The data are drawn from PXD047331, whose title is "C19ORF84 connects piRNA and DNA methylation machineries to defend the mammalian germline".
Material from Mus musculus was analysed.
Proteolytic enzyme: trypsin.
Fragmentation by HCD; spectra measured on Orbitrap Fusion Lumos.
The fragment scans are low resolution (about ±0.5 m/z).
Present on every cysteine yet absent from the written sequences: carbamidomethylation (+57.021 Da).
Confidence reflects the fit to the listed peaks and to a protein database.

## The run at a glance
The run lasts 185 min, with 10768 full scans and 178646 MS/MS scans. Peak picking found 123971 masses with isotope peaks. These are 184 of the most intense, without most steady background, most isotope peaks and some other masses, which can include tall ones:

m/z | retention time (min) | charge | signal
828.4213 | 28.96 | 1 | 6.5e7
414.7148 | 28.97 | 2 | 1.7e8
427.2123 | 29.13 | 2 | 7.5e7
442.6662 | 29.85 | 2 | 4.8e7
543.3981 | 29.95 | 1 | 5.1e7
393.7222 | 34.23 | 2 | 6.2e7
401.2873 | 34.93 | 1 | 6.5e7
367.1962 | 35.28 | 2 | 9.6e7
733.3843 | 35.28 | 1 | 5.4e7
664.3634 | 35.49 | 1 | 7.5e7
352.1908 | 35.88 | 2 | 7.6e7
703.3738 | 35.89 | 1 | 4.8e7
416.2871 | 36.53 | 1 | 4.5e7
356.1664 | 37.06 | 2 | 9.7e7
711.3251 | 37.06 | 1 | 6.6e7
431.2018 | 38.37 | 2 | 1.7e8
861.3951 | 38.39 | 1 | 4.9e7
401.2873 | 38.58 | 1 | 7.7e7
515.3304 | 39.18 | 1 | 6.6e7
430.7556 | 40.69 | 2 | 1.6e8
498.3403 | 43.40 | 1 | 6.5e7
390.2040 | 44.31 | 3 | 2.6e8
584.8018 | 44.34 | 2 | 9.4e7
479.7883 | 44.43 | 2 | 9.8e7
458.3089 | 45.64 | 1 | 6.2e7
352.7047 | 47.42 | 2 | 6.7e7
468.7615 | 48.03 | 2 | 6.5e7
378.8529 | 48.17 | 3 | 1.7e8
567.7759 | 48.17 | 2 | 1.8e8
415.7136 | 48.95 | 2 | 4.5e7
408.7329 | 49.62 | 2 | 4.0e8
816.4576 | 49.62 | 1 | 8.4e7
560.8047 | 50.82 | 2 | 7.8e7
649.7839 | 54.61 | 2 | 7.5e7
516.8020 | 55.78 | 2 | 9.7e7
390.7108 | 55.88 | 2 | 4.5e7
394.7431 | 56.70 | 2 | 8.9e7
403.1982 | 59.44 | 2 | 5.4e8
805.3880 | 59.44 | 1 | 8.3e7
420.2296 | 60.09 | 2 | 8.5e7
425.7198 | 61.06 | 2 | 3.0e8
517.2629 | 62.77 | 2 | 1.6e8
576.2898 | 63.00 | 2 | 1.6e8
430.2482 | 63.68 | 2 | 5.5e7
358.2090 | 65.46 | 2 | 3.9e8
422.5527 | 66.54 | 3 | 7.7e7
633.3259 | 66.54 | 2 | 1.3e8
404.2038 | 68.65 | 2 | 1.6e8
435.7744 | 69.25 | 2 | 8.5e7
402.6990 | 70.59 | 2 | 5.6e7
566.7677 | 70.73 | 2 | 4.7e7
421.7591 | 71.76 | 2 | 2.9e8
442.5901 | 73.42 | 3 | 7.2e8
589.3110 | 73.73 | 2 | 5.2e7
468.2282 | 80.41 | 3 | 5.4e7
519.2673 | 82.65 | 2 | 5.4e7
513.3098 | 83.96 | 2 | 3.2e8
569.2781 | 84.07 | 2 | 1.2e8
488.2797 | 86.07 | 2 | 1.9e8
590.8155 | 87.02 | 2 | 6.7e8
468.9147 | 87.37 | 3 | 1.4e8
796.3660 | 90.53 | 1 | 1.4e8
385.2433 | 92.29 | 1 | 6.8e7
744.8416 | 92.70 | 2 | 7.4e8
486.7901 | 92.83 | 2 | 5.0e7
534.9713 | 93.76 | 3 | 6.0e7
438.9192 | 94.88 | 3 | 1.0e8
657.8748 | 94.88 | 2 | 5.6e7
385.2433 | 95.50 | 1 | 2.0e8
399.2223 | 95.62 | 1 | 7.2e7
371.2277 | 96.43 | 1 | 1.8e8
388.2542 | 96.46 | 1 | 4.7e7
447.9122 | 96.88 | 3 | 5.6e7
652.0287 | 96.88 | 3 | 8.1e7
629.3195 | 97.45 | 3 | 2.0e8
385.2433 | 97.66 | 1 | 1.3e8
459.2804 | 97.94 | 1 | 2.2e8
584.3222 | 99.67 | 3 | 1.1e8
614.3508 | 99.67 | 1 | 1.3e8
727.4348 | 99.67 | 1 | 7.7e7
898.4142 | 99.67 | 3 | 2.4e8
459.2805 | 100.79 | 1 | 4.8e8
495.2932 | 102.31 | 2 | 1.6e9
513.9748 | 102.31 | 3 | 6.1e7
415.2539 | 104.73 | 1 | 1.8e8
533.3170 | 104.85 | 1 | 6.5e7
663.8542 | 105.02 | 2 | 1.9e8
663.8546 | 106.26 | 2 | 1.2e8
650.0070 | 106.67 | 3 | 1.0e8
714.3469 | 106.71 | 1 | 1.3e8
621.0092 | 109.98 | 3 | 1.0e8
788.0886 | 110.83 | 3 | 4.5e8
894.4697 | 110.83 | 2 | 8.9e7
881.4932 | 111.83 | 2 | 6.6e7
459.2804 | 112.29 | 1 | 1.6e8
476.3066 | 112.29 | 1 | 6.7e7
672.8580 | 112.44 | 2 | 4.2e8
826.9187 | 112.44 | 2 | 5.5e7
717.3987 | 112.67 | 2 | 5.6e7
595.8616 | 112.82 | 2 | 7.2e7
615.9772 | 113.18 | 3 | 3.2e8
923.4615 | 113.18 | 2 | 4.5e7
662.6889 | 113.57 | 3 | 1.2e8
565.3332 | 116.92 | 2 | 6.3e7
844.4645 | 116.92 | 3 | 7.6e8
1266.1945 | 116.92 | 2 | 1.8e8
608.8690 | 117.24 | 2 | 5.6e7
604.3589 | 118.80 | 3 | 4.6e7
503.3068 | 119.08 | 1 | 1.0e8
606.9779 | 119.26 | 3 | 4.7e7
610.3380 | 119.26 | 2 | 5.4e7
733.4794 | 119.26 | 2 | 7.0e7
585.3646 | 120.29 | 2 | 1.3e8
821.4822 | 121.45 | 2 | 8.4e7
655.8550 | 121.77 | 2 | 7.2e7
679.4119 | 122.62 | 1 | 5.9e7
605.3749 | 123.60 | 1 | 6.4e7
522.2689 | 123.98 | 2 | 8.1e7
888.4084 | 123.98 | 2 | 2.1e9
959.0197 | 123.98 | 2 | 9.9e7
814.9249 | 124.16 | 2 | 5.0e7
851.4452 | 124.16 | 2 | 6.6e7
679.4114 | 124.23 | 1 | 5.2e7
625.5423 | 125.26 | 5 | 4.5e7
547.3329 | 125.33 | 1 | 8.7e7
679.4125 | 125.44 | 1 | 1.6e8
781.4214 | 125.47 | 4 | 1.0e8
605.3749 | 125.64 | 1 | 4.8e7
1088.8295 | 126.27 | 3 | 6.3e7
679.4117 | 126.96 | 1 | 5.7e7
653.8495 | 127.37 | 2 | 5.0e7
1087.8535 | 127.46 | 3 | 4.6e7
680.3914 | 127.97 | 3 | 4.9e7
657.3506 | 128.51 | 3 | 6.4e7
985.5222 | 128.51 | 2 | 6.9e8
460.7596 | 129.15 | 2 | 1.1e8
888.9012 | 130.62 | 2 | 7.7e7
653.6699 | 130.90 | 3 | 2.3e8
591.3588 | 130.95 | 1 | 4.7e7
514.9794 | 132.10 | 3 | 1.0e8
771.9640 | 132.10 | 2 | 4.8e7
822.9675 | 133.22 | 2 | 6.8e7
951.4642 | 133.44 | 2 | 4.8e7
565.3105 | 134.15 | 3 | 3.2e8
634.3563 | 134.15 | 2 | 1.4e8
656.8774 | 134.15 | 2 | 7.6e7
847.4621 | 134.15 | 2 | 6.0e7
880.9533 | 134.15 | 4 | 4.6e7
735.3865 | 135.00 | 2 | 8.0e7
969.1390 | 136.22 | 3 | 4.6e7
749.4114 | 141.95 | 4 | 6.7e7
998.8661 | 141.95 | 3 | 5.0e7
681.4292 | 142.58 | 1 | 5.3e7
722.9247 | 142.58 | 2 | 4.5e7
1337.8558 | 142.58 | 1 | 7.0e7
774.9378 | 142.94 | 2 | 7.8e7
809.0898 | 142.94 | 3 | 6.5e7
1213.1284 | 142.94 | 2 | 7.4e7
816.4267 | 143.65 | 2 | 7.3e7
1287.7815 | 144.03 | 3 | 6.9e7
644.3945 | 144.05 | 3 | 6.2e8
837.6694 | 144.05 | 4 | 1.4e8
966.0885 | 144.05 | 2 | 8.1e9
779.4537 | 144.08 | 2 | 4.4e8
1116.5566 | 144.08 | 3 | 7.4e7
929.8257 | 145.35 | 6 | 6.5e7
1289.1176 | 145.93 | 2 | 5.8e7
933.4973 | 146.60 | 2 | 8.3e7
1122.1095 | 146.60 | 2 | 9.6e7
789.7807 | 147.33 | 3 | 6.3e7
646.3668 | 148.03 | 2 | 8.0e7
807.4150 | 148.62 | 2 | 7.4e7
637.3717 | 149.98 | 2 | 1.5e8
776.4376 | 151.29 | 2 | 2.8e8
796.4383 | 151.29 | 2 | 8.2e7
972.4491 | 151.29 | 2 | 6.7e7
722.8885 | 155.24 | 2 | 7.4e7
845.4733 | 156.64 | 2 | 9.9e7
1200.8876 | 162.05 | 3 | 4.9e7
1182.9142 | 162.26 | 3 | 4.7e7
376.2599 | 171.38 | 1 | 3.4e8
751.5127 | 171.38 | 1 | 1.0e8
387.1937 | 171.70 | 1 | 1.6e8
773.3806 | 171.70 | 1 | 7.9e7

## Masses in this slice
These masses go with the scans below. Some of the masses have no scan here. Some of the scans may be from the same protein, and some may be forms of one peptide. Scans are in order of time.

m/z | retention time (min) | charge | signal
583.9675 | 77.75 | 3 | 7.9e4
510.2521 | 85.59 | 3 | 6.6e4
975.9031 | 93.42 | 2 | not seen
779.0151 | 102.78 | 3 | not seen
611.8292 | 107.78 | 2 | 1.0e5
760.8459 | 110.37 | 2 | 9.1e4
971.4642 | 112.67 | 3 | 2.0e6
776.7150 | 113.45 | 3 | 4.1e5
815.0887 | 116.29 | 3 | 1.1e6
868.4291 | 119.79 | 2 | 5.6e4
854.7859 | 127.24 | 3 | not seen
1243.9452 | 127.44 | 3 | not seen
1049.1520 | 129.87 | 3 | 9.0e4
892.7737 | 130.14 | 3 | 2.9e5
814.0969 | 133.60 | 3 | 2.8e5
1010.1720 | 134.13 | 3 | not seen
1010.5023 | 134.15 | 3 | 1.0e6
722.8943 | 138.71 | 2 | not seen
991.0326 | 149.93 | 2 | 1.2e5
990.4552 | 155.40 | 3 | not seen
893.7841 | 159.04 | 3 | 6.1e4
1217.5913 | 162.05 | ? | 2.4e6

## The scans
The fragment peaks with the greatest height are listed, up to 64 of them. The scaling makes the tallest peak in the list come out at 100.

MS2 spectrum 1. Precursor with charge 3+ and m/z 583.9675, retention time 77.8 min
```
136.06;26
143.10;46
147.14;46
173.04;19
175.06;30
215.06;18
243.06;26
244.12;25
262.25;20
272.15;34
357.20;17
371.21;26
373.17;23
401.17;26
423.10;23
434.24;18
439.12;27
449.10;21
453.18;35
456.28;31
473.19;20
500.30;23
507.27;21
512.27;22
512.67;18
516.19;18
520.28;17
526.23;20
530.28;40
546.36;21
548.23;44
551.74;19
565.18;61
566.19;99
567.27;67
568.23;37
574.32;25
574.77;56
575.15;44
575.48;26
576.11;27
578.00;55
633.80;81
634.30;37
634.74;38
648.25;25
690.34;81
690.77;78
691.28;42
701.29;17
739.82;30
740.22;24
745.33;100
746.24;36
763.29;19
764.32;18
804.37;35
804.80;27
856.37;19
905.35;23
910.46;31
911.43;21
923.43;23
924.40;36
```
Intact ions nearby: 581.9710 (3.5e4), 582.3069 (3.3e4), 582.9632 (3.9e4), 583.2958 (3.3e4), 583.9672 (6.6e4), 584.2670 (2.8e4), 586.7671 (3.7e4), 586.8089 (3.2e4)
What each peak is:
175.06 → y_1
262.25 → y_2
923.43 → y_9
526.23 → y_11^2
633.80 → y_13^2
423.10 → y_13^3
690.34 → y_14^2
739.82 → y_15^2
804.37 → y_16^2
143.10 → b_2
272.15 → b_3
371.21 → b_4
574.77 → b_12^2
745.33 → b_16^2
578.00 → prec-18^3
Assignment: AAEVLSQGAHLAAGPDSR (very strong)

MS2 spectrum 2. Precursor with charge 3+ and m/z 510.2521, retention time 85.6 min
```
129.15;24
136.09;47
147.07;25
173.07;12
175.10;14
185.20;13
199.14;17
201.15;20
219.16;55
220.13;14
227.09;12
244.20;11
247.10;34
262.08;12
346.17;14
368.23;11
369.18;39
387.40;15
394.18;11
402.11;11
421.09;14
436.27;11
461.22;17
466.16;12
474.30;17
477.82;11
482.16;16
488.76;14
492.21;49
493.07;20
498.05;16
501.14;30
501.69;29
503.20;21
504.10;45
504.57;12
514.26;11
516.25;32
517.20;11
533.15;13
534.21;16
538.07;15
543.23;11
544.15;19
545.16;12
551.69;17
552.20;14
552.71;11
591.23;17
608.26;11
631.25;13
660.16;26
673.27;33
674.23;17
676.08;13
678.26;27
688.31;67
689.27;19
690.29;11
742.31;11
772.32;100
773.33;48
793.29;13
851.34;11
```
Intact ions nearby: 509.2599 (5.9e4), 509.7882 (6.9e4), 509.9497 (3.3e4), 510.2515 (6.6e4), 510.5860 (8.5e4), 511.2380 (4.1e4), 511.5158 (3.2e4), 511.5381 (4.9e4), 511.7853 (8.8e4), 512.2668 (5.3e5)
What each peak is:
175.10 → y_1
387.40 → y_3
516.25 → y_4
631.25 → y_5
688.31 → y_6
851.34 → y_7
534.21 → b_5
591.23 → b_6
678.26 → b_7
369.18 → y_3-18
346.17 → b_3-18
421.09 → b_4 or b_8^2
136.09 → imm Y
517.20 → y_4+i
689.27 → y_6+i
Assignment: HEPGLGSYGDELVR (very strong)

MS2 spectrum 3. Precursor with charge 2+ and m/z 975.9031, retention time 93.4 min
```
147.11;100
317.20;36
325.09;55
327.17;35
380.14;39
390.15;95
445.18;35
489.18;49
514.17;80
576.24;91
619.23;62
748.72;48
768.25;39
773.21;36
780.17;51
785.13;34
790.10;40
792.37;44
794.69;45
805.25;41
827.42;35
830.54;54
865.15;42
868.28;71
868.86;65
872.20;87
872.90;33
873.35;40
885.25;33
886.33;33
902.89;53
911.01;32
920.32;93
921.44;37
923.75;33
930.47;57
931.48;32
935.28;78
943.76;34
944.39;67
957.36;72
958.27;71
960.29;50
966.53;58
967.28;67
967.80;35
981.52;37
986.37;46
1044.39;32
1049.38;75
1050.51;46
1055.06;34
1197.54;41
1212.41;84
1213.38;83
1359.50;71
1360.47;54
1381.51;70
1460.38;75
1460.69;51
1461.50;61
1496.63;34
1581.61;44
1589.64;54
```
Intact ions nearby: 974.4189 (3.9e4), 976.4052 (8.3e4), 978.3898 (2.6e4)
What each peak is:
147.11 → y_1
390.15 → y_3
576.24 → y_4
792.37 → y_6
920.32 → y_7
1049.38 → y_8
1212.41 → y_9
1359.50 → y_10
1460.69 → y_11
868.28 → y_13^2
966.53 → prec-18^2
921.44 → y_7+i
1050.51 → y_8+i
1360.47 → y_10+i
Assignment: TNM(+15.99)QTM(+15.99)YEQSEWGWK (very strong)

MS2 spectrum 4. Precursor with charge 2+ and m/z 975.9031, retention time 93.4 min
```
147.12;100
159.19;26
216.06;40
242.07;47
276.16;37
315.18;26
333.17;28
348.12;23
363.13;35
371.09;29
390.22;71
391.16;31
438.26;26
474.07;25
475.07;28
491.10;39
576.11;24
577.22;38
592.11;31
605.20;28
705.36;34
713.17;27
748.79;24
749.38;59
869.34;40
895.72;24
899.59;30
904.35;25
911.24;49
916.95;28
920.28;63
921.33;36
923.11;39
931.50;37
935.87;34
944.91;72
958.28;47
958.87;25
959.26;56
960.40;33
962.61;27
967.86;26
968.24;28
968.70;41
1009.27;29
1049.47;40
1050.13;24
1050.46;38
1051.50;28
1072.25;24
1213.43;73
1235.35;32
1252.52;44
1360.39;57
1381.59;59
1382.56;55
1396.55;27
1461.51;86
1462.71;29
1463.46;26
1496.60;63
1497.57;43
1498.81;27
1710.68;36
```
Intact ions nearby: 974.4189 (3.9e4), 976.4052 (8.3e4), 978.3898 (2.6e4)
The same precursor as scan 3 and at about the same time. Recurring here: that scan's y_1, y_3, y_4, y_7 and y_8.
What each peak is:
147.12 → y_1
333.17 → y_2
390.22 → y_3
576.11 → y_4
705.36 → y_5
920.28 → y_7
1049.47 → y_8
216.06 → b_2
363.13 → b_3
491.10 → b_4
592.11 → b_5
315.18 → y_2-18
474.07 → b_4-17
967.86 → prec-17^2
159.19 → imm W
921.33 → y_7+i
Assignment: TNM(+15.99)QTM(+15.99)YEQSEWGWK (very strong)

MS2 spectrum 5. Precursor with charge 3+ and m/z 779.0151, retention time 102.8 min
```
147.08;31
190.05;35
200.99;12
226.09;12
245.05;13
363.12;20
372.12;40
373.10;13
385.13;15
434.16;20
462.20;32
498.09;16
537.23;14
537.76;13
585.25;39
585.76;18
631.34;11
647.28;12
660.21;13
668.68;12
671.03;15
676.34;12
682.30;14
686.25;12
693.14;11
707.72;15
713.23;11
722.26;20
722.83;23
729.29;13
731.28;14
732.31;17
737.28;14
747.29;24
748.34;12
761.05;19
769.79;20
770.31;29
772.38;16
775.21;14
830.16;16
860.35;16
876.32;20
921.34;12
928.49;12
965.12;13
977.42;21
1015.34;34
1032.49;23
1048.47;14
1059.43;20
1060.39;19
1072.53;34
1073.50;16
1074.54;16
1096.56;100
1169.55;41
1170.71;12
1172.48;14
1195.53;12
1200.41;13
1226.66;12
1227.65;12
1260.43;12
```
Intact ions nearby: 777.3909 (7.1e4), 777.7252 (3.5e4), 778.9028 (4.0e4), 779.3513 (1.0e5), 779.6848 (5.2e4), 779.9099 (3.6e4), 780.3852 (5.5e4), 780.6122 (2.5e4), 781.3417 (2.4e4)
What each peak is:
147.08 → y_1
372.12 → y_3
647.28 → y_5
876.32 → y_7
1072.53 → y_9
1169.55 → y_10
585.25 → y_10^2
1226.66 → y_11
190.05 → b_1
434.16 → b_3
373.10 → y_3+i
1170.71 → y_10+i
Assignment: (+42.01)-M(+15.99)DEQSQGM(+15.99)QGPPVTQFQPQK (very strong)

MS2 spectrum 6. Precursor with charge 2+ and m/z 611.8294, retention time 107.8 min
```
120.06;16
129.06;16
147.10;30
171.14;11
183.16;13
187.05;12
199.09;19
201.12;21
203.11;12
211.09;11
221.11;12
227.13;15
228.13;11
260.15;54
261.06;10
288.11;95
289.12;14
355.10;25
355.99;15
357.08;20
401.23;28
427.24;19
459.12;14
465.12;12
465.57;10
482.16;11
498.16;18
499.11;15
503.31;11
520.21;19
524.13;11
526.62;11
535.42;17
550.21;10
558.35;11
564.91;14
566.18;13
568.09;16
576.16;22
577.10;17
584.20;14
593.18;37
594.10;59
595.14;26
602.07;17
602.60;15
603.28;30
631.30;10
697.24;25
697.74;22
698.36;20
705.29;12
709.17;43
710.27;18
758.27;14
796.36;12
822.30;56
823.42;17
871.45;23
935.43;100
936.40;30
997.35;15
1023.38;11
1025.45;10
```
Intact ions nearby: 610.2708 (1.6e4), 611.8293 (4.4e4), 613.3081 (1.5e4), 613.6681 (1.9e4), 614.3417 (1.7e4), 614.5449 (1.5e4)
What each peak is:
147.10 → y_1
709.17 → y_6
355.10 → y_6^2
822.30 → y_7
935.43 → y_8
288.11 → b_2
401.23 → b_3
129.06 → y_1-18
260.15 → a_2
710.27 → y_6+i
823.42 → y_7+i
936.40 → y_8+i
Assignment: TWLLSM(+15.99)IQSK (strong)

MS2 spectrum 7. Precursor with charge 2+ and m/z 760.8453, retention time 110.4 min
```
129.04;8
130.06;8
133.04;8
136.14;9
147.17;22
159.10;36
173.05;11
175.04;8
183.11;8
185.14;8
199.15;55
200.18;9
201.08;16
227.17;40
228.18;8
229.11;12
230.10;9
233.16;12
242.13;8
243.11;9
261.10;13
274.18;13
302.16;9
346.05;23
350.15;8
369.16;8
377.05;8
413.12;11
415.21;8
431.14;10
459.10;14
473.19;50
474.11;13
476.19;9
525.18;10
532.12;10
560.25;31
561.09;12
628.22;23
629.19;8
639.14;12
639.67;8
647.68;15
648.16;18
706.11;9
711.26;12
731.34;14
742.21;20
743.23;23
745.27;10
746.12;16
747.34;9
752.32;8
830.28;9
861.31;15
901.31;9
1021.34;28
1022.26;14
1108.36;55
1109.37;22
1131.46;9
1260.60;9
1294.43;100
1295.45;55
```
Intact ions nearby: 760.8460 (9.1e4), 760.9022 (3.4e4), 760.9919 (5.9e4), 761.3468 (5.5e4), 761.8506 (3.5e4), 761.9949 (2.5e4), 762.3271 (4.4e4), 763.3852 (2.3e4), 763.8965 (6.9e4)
What each peak is:
147.17 → y_1
261.10 → y_2
473.19 → y_4
560.25 → y_5
861.31 → y_7
431.14 → y_7^2
1021.34 → y_8
1108.36 → y_9
1294.43 → y_10
647.68 → y_10^2
227.17 → b_2
413.12 → b_3
1260.60 → b_10
129.04 → y_1-18
243.11 → y_2-18
199.15 → a_2
159.10 → imm W
474.11 → y_4+i
561.09 → y_5+i
1022.26 → y_8+i
1109.37 → y_9+i
1295.45 → y_10+i
Assignment: IIWSCDWSPDNK (very strong)

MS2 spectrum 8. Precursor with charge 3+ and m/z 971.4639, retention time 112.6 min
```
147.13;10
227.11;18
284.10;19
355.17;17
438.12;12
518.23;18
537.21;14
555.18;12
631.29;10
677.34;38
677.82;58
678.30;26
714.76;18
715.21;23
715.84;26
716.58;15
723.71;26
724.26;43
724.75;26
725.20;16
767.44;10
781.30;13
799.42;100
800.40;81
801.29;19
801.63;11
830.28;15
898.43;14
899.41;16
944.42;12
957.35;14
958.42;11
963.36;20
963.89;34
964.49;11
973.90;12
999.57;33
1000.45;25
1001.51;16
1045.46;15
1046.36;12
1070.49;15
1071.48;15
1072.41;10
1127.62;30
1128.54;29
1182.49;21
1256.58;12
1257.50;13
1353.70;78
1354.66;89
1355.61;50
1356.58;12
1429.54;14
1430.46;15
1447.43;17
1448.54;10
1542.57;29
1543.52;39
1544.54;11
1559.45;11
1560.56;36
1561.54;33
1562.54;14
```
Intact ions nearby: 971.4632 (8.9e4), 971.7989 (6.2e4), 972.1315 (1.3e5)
What each peak is:
147.13 → y_1
518.23 → y_5
631.29 → y_6
799.42 → y_8
898.43 → y_9
999.57 → y_10
1127.62 → y_12
1256.58 → y_13
1353.70 → y_14
677.82 → y_14^2
724.26 → b_12^2
1559.45 → b_13
957.35 → b_17^2
1429.54 → b_12-17
1070.49 → y_11 or b_9-18
1000.45 → y_10+i
1430.46 → b_12-17+i
Assignment: QSLSHM(+15.99)LCDDQDLPEGATVPALGLSNK (strong)

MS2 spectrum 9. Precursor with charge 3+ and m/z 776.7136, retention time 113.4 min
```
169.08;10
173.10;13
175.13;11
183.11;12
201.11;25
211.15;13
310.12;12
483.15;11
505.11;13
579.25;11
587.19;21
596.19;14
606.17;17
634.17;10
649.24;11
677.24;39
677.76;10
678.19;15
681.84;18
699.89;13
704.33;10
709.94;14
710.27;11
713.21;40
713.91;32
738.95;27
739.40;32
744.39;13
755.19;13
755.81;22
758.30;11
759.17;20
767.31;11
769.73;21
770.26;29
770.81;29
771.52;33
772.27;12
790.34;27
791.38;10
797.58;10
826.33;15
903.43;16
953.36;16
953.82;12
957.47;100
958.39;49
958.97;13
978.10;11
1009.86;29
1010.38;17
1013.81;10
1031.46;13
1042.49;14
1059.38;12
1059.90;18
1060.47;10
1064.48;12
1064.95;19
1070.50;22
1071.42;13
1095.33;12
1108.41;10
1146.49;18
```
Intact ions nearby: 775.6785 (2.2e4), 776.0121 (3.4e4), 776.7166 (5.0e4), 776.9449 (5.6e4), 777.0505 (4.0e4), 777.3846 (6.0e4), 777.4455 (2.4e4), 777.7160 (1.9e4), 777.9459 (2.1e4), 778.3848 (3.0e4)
What each peak is:
175.13 → y_1
505.11 → y_5
606.17 → y_6
677.24 → y_7
790.34 → y_8
903.43 → y_9
1031.46 → y_11
1146.49 → y_12
953.36 → y_18^2
1009.86 → y_19^2
1059.90 → y_20^2
1108.41 → y_21^2
739.40 → y_21^3
211.15 → b_2
310.12 → b_3
649.24 → b_11^2
677.76 → b_12^2
713.21 → b_13^2
769.73 → b_14^2
826.33 → b_15^2
957.47 → y_10-17
704.33 → b_13-18^2
183.11 → a_2
770.81 → prec-18^3
791.38 → y_8+i
Assignment: LPVLCM(+15.99)DISHDGALIATGSADR (very strong)

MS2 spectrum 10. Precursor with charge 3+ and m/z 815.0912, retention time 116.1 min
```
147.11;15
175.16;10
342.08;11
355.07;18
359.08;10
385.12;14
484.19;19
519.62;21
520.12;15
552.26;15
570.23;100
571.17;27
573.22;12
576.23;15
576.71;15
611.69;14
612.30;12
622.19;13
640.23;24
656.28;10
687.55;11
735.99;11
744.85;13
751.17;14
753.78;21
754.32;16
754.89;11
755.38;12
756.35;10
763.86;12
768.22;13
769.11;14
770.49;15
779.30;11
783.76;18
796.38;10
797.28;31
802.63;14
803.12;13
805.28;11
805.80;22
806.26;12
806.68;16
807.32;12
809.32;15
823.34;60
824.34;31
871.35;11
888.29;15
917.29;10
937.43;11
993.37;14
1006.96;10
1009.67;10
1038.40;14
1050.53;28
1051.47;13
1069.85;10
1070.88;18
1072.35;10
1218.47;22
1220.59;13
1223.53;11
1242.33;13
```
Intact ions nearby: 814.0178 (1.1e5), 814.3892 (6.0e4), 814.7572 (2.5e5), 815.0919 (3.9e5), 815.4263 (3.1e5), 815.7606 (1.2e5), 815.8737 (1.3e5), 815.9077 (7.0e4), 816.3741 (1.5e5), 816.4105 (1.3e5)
What each peak is:
147.11 → y_1
570.23 → y_6
823.34 → y_9
993.37 → y_11
1050.53 → y_12
1220.59 → y_14
802.63 → y_19^2
768.22 → b_9
1038.40 → b_13
576.23 → b_14^2
611.69 → b_15^2
753.78 → b_19^2
552.26 → y_6-18
622.19 → b_7-18
744.85 → b_19-18^2
484.19 → b_12^2 or a_5
640.23 → b_7 or b_16^2
937.43 → y_23^2 or b_23^2
571.17 → y_6+i
824.34 → y_9+i
1051.47 → y_12+i
Assignment: M(+15.99)HAVGGAAGAAGALAGLGGLPGVPGPDGK via the M+1 peak (strong)

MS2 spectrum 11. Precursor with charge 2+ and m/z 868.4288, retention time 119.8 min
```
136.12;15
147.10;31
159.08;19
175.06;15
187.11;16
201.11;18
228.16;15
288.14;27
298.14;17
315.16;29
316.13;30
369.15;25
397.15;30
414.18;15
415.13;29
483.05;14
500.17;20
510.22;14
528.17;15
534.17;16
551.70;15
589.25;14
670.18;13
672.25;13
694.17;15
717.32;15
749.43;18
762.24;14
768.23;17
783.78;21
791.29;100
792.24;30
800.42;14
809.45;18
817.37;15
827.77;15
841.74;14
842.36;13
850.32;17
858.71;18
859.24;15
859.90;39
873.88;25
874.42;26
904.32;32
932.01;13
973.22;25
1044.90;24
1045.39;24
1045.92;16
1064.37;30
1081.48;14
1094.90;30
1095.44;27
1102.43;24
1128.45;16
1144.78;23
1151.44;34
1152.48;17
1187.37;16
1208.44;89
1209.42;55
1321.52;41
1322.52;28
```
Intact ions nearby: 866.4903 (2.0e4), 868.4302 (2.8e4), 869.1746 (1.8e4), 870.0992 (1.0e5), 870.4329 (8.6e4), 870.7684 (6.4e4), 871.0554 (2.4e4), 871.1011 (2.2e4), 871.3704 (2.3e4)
What each peak is:
175.06 → y_1
534.17 → y_4
694.17 → y_5
791.29 → y_6
904.32 → y_7
1064.37 → y_8
1151.44 → y_9
1208.44 → y_10
1321.52 → y_11
316.13 → b_3
415.13 → b_4
528.17 → b_5
672.25 → b_7
298.14 → b_3-18
397.15 → b_4-18
510.22 → b_5-18
201.11 → a_2
288.14 → a_3
500.17 → a_5
859.24 → prec-18^2
136.12 → imm Y
792.24 → y_6+i
1152.48 → y_9+i
1209.42 → y_10+i
1322.52 → y_11+i
Assignment: LDSVLGSCLPCPYVR (very strong)

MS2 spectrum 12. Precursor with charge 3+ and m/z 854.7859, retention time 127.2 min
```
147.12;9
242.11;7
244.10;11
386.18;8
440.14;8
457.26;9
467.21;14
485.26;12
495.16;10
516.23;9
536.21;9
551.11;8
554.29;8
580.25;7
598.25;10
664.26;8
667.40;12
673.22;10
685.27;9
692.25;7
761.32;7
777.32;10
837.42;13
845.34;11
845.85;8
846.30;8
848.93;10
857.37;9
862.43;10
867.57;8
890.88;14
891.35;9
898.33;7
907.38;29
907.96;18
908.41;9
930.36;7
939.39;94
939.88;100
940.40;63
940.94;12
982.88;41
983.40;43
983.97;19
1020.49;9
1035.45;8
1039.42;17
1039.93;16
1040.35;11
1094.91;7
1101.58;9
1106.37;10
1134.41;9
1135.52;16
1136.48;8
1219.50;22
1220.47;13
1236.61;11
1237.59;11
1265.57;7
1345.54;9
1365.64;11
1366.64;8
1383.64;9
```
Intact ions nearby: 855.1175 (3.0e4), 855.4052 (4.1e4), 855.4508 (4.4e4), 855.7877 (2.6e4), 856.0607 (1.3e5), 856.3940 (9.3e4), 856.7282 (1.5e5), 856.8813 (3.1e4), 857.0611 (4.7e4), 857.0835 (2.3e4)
What each peak is:
147.12 → y_1
244.10 → y_2
761.32 → y_7
898.33 → y_8
1236.61 → y_12
1383.64 → y_13
692.25 → y_13^2
862.43 → y_17^2
890.88 → y_18^2
939.88 → y_19^2
983.40 → y_20^2
1039.42 → y_21^2
242.11 → b_3
386.18 → b_5
485.26 → b_6
598.25 → b_7
685.27 → b_8
664.26 → b_15^2
467.21 → b_6-18
580.25 → b_7-18
667.40 → b_8-18
457.26 → a_6
848.93 → prec-18^3
Assignment: ALGGSVLSPGPAGDFPGALHGLSM(+15.99)LPK (very strong)

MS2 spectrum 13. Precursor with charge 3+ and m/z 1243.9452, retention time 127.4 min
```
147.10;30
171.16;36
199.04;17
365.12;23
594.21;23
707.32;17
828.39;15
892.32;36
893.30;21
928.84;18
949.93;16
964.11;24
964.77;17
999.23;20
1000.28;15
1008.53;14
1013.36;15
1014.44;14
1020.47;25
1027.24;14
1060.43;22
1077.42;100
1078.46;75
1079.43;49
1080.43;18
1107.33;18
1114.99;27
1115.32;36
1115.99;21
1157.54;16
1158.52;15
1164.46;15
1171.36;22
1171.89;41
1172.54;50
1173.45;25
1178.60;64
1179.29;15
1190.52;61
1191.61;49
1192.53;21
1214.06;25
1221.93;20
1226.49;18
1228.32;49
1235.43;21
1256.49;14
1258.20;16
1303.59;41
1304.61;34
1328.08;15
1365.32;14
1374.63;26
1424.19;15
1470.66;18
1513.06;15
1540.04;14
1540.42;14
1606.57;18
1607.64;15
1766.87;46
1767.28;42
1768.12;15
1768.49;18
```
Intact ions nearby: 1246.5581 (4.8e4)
What each peak is:
147.10 → y_1
365.12 → y_3
594.21 → y_5
707.32 → y_6
892.32 → y_8
1020.47 → y_9
1077.42 → y_10
1190.52 → y_11
1303.59 → y_12
1540.04 → y_28^2
199.04 → b_2
1214.06 → b_22^2
1060.43 → y_10-17
1172.54 → y_11-18
171.16 → a_2
1178.60 → y_21^2 or b_21^2
1374.63 → y_13 or b_13
893.30 → y_8+i
1078.46 → y_10+i
1173.45 → y_11-18+i
1191.61 → y_11+i
1304.61 → y_12+i
Assignment: VVPENLGLQEGTHELCYNAACALIGQGQLTQAM(+15.99)K (strong)

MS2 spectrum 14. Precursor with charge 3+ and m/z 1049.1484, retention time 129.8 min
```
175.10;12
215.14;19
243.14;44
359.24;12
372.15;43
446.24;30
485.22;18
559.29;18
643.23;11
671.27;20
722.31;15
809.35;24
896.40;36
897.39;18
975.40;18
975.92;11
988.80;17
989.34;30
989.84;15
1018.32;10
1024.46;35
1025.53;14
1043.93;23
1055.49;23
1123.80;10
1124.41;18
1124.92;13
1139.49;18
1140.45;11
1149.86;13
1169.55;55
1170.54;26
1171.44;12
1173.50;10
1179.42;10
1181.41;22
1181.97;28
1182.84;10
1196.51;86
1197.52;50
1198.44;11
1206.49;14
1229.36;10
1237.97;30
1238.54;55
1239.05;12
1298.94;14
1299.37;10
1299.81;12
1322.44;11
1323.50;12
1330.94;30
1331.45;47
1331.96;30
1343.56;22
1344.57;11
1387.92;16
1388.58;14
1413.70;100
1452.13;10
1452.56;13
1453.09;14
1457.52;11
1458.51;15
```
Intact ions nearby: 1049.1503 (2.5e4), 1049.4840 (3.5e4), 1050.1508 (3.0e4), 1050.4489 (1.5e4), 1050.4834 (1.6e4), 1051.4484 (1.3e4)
What each peak is:
175.10 → y_1
359.24 → y_3
446.24 → y_4
559.29 → y_5
722.31 → y_6
809.35 → y_7
896.40 → y_8
1024.46 → y_9
1139.49 → y_10
1196.51 → y_11
1343.56 → y_12
1457.52 → y_13
989.34 → y_17^2
1124.41 → y_19^2
1181.97 → y_20^2
1237.97 → y_21^2
1331.45 → y_22^2
1387.92 → y_23^2
1452.56 → y_24^2
243.14 → b_2
372.15 → b_3
485.22 → b_4
671.27 → b_5
1055.49 → b_8
1169.55 → b_9
1413.70 → b_11
975.40 → b_15^2
215.14 → a_2
897.39 → y_8+i
1025.53 → y_9+i
1140.45 → y_10+i
1170.54 → b_9+i
1197.52 → y_11+i
1344.57 → y_12+i
Assignment: LEELWLDRNPM(+15.99)CDNFGDQSSYISAIR (very strong)

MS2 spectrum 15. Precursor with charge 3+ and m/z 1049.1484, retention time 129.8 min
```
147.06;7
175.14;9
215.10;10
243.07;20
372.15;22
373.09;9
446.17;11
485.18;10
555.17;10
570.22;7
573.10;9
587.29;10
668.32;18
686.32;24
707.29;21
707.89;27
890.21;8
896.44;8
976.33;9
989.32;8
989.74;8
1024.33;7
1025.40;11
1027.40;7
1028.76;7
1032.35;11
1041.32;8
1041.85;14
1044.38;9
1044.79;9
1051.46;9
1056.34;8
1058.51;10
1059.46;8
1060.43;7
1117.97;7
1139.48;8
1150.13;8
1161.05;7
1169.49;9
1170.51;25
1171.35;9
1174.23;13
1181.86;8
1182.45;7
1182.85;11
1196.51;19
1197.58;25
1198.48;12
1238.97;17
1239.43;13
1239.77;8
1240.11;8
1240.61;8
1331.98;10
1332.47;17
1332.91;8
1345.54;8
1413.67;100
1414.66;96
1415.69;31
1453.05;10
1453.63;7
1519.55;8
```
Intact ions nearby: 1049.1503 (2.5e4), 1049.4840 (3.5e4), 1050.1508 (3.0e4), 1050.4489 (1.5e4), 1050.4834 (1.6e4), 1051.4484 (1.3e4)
The same precursor as scan 14 and at about the same time. The peaks in common include scan 14's b_11, y_1, y_4, y_8, y_10, y_11, y_17^2 and y_20^2.
What each peak is:
175.14 → y_1
446.17 → y_4
896.44 → y_8
1139.48 → y_10
570.22 → y_10^2
1196.51 → y_11
989.32 → y_17^2
1181.86 → y_20^2
243.07 → b_2
372.15 → b_3
485.18 → b_4
1169.49 → b_9
1413.67 → b_11
707.29 → b_11^2
215.10 → a_2
1414.66 → b_11+i
Assignment: LEELWLDRNPM(+15.99)CDNFGDQSSYISAIR (strong)

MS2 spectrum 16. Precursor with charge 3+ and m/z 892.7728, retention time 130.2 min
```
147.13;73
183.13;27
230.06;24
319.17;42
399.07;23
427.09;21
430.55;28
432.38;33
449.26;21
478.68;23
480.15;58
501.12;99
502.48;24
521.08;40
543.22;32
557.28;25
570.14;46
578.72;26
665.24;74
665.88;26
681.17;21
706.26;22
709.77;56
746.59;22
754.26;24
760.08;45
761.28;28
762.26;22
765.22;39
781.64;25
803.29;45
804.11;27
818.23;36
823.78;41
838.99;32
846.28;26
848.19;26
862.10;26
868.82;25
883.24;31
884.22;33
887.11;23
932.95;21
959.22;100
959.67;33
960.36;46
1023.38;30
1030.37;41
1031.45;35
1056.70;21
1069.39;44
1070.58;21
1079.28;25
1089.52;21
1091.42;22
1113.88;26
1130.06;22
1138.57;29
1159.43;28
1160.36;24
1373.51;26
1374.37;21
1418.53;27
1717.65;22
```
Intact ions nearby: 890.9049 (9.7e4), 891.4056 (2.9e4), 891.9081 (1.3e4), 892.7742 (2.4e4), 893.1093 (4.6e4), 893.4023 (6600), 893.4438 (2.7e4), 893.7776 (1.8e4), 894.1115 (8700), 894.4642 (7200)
What each peak is:
147.13 → y_1
501.12 → y_4
862.10 → y_7
959.22 → y_8
480.15 → y_8^2
1030.37 → y_9
1159.43 → y_10
1373.51 → y_12
665.24 → b_6
430.55 → b_8^2
478.68 → b_9^2
1069.39 → b_10
578.72 → b_11^2
1418.53 → b_13
709.77 → b_13^2
823.78 → b_15^2
1717.65 → b_16
1138.57 → b_11-18
1070.58 → b_10+i
1160.36 → y_10+i
1374.37 → y_12+i
Assignment: LDGHELPPPISFDVEAPTM(+15.99)LPPCK (very strong)

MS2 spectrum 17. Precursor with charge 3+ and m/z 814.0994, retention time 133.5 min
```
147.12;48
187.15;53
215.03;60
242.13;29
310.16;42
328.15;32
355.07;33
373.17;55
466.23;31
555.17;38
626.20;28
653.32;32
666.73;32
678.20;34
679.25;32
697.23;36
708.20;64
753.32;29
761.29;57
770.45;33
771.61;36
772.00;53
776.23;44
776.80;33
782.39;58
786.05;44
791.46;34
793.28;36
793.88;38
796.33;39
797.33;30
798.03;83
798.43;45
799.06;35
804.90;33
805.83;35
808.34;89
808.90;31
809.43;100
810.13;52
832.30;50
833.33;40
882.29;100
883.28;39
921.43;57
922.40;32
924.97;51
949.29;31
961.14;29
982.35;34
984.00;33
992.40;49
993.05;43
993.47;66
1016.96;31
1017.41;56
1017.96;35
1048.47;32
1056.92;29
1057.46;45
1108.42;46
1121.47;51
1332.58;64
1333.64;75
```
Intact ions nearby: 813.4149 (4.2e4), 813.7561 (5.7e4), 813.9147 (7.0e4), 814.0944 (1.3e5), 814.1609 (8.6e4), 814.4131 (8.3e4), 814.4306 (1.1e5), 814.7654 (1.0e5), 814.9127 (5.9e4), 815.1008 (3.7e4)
What each peak is:
147.12 → y_1
310.16 → y_2
466.23 → y_4
808.34 → y_7
921.43 → y_8
992.40 → y_9
1332.58 → y_13
666.73 → y_13^2
949.29 → y_18^2
993.47 → y_19^2
215.03 → b_2
328.15 → b_3
1108.42 → b_10
1016.96 → b_20^2
187.15 → a_2
1056.92 → y_20^2 or b_21-18^2
922.40 → y_8+i
Assignment: DVLQSVSEHIPATAALNEVGVYK (very strong)

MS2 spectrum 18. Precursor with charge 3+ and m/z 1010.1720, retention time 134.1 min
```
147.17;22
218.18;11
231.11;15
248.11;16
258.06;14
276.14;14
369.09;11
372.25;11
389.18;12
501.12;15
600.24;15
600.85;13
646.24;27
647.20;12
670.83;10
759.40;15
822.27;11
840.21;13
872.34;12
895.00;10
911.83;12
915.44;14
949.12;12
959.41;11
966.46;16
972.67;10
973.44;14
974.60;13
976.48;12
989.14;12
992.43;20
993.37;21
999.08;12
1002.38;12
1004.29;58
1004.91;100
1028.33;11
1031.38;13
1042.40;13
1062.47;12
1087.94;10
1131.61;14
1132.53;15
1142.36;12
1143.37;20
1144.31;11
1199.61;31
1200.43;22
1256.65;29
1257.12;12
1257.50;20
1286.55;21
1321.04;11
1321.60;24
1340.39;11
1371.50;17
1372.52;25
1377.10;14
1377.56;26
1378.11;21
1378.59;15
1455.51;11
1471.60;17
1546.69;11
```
What each peak is:
147.17 → y_1
218.18 → y_2
646.24 → y_6
759.40 → y_7
973.44 → y_9
1199.61 → y_11
1286.55 → y_12
966.46 → y_18^2
1031.38 → y_19^2
1087.94 → y_20^2
1321.04 → y_24^2
1377.56 → y_25^2
276.14 → b_2
389.18 → b_3
915.44 → b_16^2
1028.33 → b_18^2
258.06 → b_2-18
372.25 → b_3-17
501.12 → b_4-17
248.11 → a_2
872.34 → y_8 or b_15^2
1004.29 → prec-18^3
647.20 → y_6+i
1200.43 → y_11+i
Assignment: QFLESYSLEEEKTSASPETLLGEIEAK (very strong)

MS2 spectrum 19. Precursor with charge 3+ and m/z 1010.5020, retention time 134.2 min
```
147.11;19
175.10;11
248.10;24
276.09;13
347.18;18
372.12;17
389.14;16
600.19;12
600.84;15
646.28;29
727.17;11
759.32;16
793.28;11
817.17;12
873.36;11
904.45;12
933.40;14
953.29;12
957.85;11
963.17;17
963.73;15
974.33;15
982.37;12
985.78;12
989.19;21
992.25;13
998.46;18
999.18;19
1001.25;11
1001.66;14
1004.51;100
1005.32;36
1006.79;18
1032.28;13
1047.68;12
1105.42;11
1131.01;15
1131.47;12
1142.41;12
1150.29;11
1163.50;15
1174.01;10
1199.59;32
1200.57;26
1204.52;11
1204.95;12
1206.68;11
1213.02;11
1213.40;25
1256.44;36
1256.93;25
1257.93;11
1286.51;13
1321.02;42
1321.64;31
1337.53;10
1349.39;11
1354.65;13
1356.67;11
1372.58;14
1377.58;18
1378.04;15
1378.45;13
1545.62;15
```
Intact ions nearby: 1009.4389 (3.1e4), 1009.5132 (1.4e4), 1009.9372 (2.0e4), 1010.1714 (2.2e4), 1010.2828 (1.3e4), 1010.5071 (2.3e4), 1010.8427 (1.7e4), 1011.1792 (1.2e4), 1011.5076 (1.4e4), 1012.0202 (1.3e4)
What each peak is:
147.11 → y_1
347.18 → y_3
646.28 → y_6
759.32 → y_7
1199.59 → y_11
1286.51 → y_12
1545.62 → y_15
1131.01 → y_21^2
1213.02 → y_22^2
1256.44 → y_23^2
1321.02 → y_24^2
1377.58 → y_25^2
276.09 → b_2
389.14 → b_3
793.28 → b_13^2
372.12 → b_3-17
1337.53 → b_11-18
248.10 → a_2
1004.51 → prec-18^3
1200.57 → y_11+i
Assignment: QFLESYSLEEEKTSASPETLLGEIEAK via the M+1 peak (very strong)

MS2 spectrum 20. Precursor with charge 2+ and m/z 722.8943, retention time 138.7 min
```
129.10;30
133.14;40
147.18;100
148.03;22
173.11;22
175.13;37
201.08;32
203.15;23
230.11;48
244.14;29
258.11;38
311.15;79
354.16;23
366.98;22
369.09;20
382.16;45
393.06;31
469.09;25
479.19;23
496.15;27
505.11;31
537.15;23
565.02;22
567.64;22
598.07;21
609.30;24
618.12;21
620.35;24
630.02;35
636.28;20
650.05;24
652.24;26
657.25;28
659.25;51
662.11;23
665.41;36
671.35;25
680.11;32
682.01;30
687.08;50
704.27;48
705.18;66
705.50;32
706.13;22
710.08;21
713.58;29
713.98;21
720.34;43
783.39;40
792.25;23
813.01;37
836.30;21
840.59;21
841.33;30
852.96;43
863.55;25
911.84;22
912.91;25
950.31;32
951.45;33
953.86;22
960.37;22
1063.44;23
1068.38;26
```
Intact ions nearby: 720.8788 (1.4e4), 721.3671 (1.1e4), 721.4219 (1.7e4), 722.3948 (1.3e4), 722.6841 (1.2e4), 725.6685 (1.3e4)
What each peak is:
147.18 → y_1
792.25 → y_6
863.55 → y_7
950.31 → y_8
1063.44 → y_9
311.15 → b_3
382.16 → b_4
129.10 → y_1-18
636.28 → b_7-17
354.16 → a_4
713.98 → prec-18^2
Assignment: (-17.03)-QQAALSALQYIQK (very strong)

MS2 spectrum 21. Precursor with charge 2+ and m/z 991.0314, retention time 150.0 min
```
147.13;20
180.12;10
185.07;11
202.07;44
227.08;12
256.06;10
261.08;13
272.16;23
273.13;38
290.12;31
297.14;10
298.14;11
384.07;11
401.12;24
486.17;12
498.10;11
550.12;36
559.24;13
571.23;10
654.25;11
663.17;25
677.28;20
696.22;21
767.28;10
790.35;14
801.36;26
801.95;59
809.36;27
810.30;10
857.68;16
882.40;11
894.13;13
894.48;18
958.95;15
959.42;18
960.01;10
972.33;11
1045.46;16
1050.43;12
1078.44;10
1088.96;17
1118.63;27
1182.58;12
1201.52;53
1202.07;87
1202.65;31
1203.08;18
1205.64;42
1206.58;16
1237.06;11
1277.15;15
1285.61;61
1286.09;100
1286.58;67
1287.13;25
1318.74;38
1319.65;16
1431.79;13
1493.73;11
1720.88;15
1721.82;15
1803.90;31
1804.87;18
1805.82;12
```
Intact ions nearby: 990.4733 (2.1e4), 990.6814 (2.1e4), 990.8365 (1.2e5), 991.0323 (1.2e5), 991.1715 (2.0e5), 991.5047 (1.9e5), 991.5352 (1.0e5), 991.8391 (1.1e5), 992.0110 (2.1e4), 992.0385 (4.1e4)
What each peak is:
147.13 → y_1
677.28 → y_6
790.35 → y_7
1118.63 → y_10
1205.64 → y_11
1318.74 → y_12
1431.79 → y_13
1720.88 → y_15
261.08 → b_2
550.12 → b_4
663.17 → b_5
1045.46 → b_9-18
1286.58 → b_11-18
1206.58 → y_11+i
1319.65 → y_12+i
1721.82 → y_15+i
Assignment: IM(+15.99)CEILSSLQIGNFLVK (very strong)

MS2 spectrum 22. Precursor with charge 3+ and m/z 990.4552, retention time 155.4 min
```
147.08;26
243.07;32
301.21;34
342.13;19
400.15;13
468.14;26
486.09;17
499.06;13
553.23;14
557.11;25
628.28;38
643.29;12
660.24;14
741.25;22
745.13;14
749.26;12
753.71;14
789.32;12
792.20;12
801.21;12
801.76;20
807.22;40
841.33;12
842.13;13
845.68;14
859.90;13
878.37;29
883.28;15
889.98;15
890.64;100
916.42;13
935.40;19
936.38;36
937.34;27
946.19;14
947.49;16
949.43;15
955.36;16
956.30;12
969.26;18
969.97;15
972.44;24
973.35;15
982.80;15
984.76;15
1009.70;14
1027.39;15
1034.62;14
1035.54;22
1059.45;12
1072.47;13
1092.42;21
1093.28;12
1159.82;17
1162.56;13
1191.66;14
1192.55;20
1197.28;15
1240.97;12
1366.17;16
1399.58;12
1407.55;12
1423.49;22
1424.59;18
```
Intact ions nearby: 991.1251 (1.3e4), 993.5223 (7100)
What each peak is:
147.08 → y_1
301.21 → y_3
807.22 → y_8
936.38 → y_9
1035.54 → y_10
1092.42 → y_11
1423.49 → y_14
243.07 → b_2
342.13 → b_3
486.09 → b_5
557.11 → b_6
628.28 → b_7
741.25 → b_8
1027.39 → b_11
789.32 → y_8-18
468.14 → b_5-18
984.76 → prec-18^3
937.34 → y_9+i
1093.28 → y_11+i
1424.59 → y_14+i
Assignment: (+42.01)-AEVSGAALSQAGWYLSDEGVEACTSSPGK (very strong)

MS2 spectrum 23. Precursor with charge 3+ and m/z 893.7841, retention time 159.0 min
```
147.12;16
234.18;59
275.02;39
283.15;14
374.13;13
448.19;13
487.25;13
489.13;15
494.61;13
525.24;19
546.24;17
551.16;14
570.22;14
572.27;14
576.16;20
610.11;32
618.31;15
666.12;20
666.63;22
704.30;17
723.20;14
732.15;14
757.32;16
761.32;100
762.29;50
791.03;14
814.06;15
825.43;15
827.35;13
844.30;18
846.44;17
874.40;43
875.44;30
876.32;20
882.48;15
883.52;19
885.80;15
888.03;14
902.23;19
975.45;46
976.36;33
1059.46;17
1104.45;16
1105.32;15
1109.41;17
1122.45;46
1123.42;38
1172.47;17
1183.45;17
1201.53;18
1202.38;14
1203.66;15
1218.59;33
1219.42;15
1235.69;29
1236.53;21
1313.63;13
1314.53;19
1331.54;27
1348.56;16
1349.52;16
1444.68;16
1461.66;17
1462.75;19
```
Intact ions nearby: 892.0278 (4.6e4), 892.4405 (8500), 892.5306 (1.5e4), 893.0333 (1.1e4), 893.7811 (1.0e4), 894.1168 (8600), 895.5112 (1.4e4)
What each peak is:
147.12 → y_1
234.18 → y_2
448.19 → y_4
704.30 → y_6
761.32 → y_7
874.40 → y_8
975.45 → y_9
1122.45 → y_10
1235.69 → y_11
618.31 → y_11^2
1348.56 → y_12
1461.66 → y_13
275.02 → b_3
374.13 → b_4
489.13 → b_5
610.11 → b_12^2
1331.54 → b_13
1444.68 → b_14
1104.45 → y_10-18
902.23 → b_9-17
1314.53 → b_13-17
576.16 → b_6 or y_5
1218.59 → b_12 or y_11-17
888.03 → prec-18^3
762.29 → y_7+i
875.44 → y_8+i
976.36 → y_9+i
1123.42 → y_10+i
1236.53 → y_11+i
1349.52 → y_12+i
1462.75 → y_13+i
Assignment: GGCVDSTNQSLVLLLM(+15.99)TLGQQDVSK (very strong)

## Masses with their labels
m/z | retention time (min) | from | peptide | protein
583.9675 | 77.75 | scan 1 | AAEVLSQGAHLAAGPDSR | Hic1
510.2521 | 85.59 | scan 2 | HEPGLGSYGDELVR | Hic1
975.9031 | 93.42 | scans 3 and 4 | TNM(+15.99)QTM(+15.99)YEQSEWGWK | Naa40
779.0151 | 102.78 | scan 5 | (+42.01)-M(+15.99)DEQSQGM(+15.99)QGPPVTQFQPQK | Nek7
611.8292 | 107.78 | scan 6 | TWLLSM(+15.99)IQSK | Nxf1
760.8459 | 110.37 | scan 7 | IIWSCDWSPDNK | Elp2
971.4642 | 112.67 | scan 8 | QSLSHM(+15.99)LCDDQDLPEGATVPALGLSNK | Elp2
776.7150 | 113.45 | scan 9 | LPVLCM(+15.99)DISHDGALIATGSADR | Wdr3
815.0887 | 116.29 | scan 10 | M(+15.99)HAVGGAAGAAGALAGLGGLPGVPGPDGK via the M+1 peak | Hic1
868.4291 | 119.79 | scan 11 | LDSVLGSCLPCPYVR | Adad2
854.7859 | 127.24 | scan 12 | ALGGSVLSPGPAGDFPGALHGLSM(+15.99)LPK | Adad2
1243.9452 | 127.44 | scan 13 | VVPENLGLQEGTHELCYNAACALIGQGQLTQAM(+15.99)K | Srp72
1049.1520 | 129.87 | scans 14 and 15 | LEELWLDRNPM(+15.99)CDNFGDQSSYISAIR | Nxf1
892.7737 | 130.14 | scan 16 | LDGHELPPPISFDVEAPTM(+15.99)LPPCK | Nxf1
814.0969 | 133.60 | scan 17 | DVLQSVSEHIPATAALNEVGVYK | Rint1
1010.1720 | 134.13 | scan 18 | QFLESYSLEEEKTSASPETLLGEIEAK | Upf3a
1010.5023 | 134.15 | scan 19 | QFLESYSLEEEKTSASPETLLGEIEAK via the M+1 peak | Upf3a
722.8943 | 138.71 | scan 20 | (-17.03)-QQAALSALQYIQK | Adad2
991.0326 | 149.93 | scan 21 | IM(+15.99)CEILSSLQIGNFLVK | Hars1
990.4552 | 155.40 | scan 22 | (+42.01)-AEVSGAALSQAGWYLSDEGVEACTSSPGK | Tdrd3
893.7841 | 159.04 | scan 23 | GGCVDSTNQSLVLLLM(+15.99)TLGQQDVSK | Rcl1
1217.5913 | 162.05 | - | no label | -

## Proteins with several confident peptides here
- Scans 1, 2 and 10: 3 peptides of Hypermethylated in cancer 1 protein (Hic1, Q9R1Y5). These scans cover residues 334-347, 612-640 and 708-725 of its 733 residues.
- Scans 6, 14, 15 and 16: 3 peptides of Nuclear RNA export factor 1 (Nxf1, Q99JX7). These scans cover residues 132-141, 316-341 and 350-373 of its 618 residues.
- Scans 7 and 8: 2 peptides of Elongator complex protein 2 (Elp2, Q91WG4). These scans cover residues 482-508 and 671-682 of its 831 residues.
- Scans 11, 12 and 20: 3 peptides of Adenosine deaminase domain-containing protein 2 (Adad2, Q9D5P4). These scans cover residues 61-87, 147-159 and 425-439 of its 561 residues.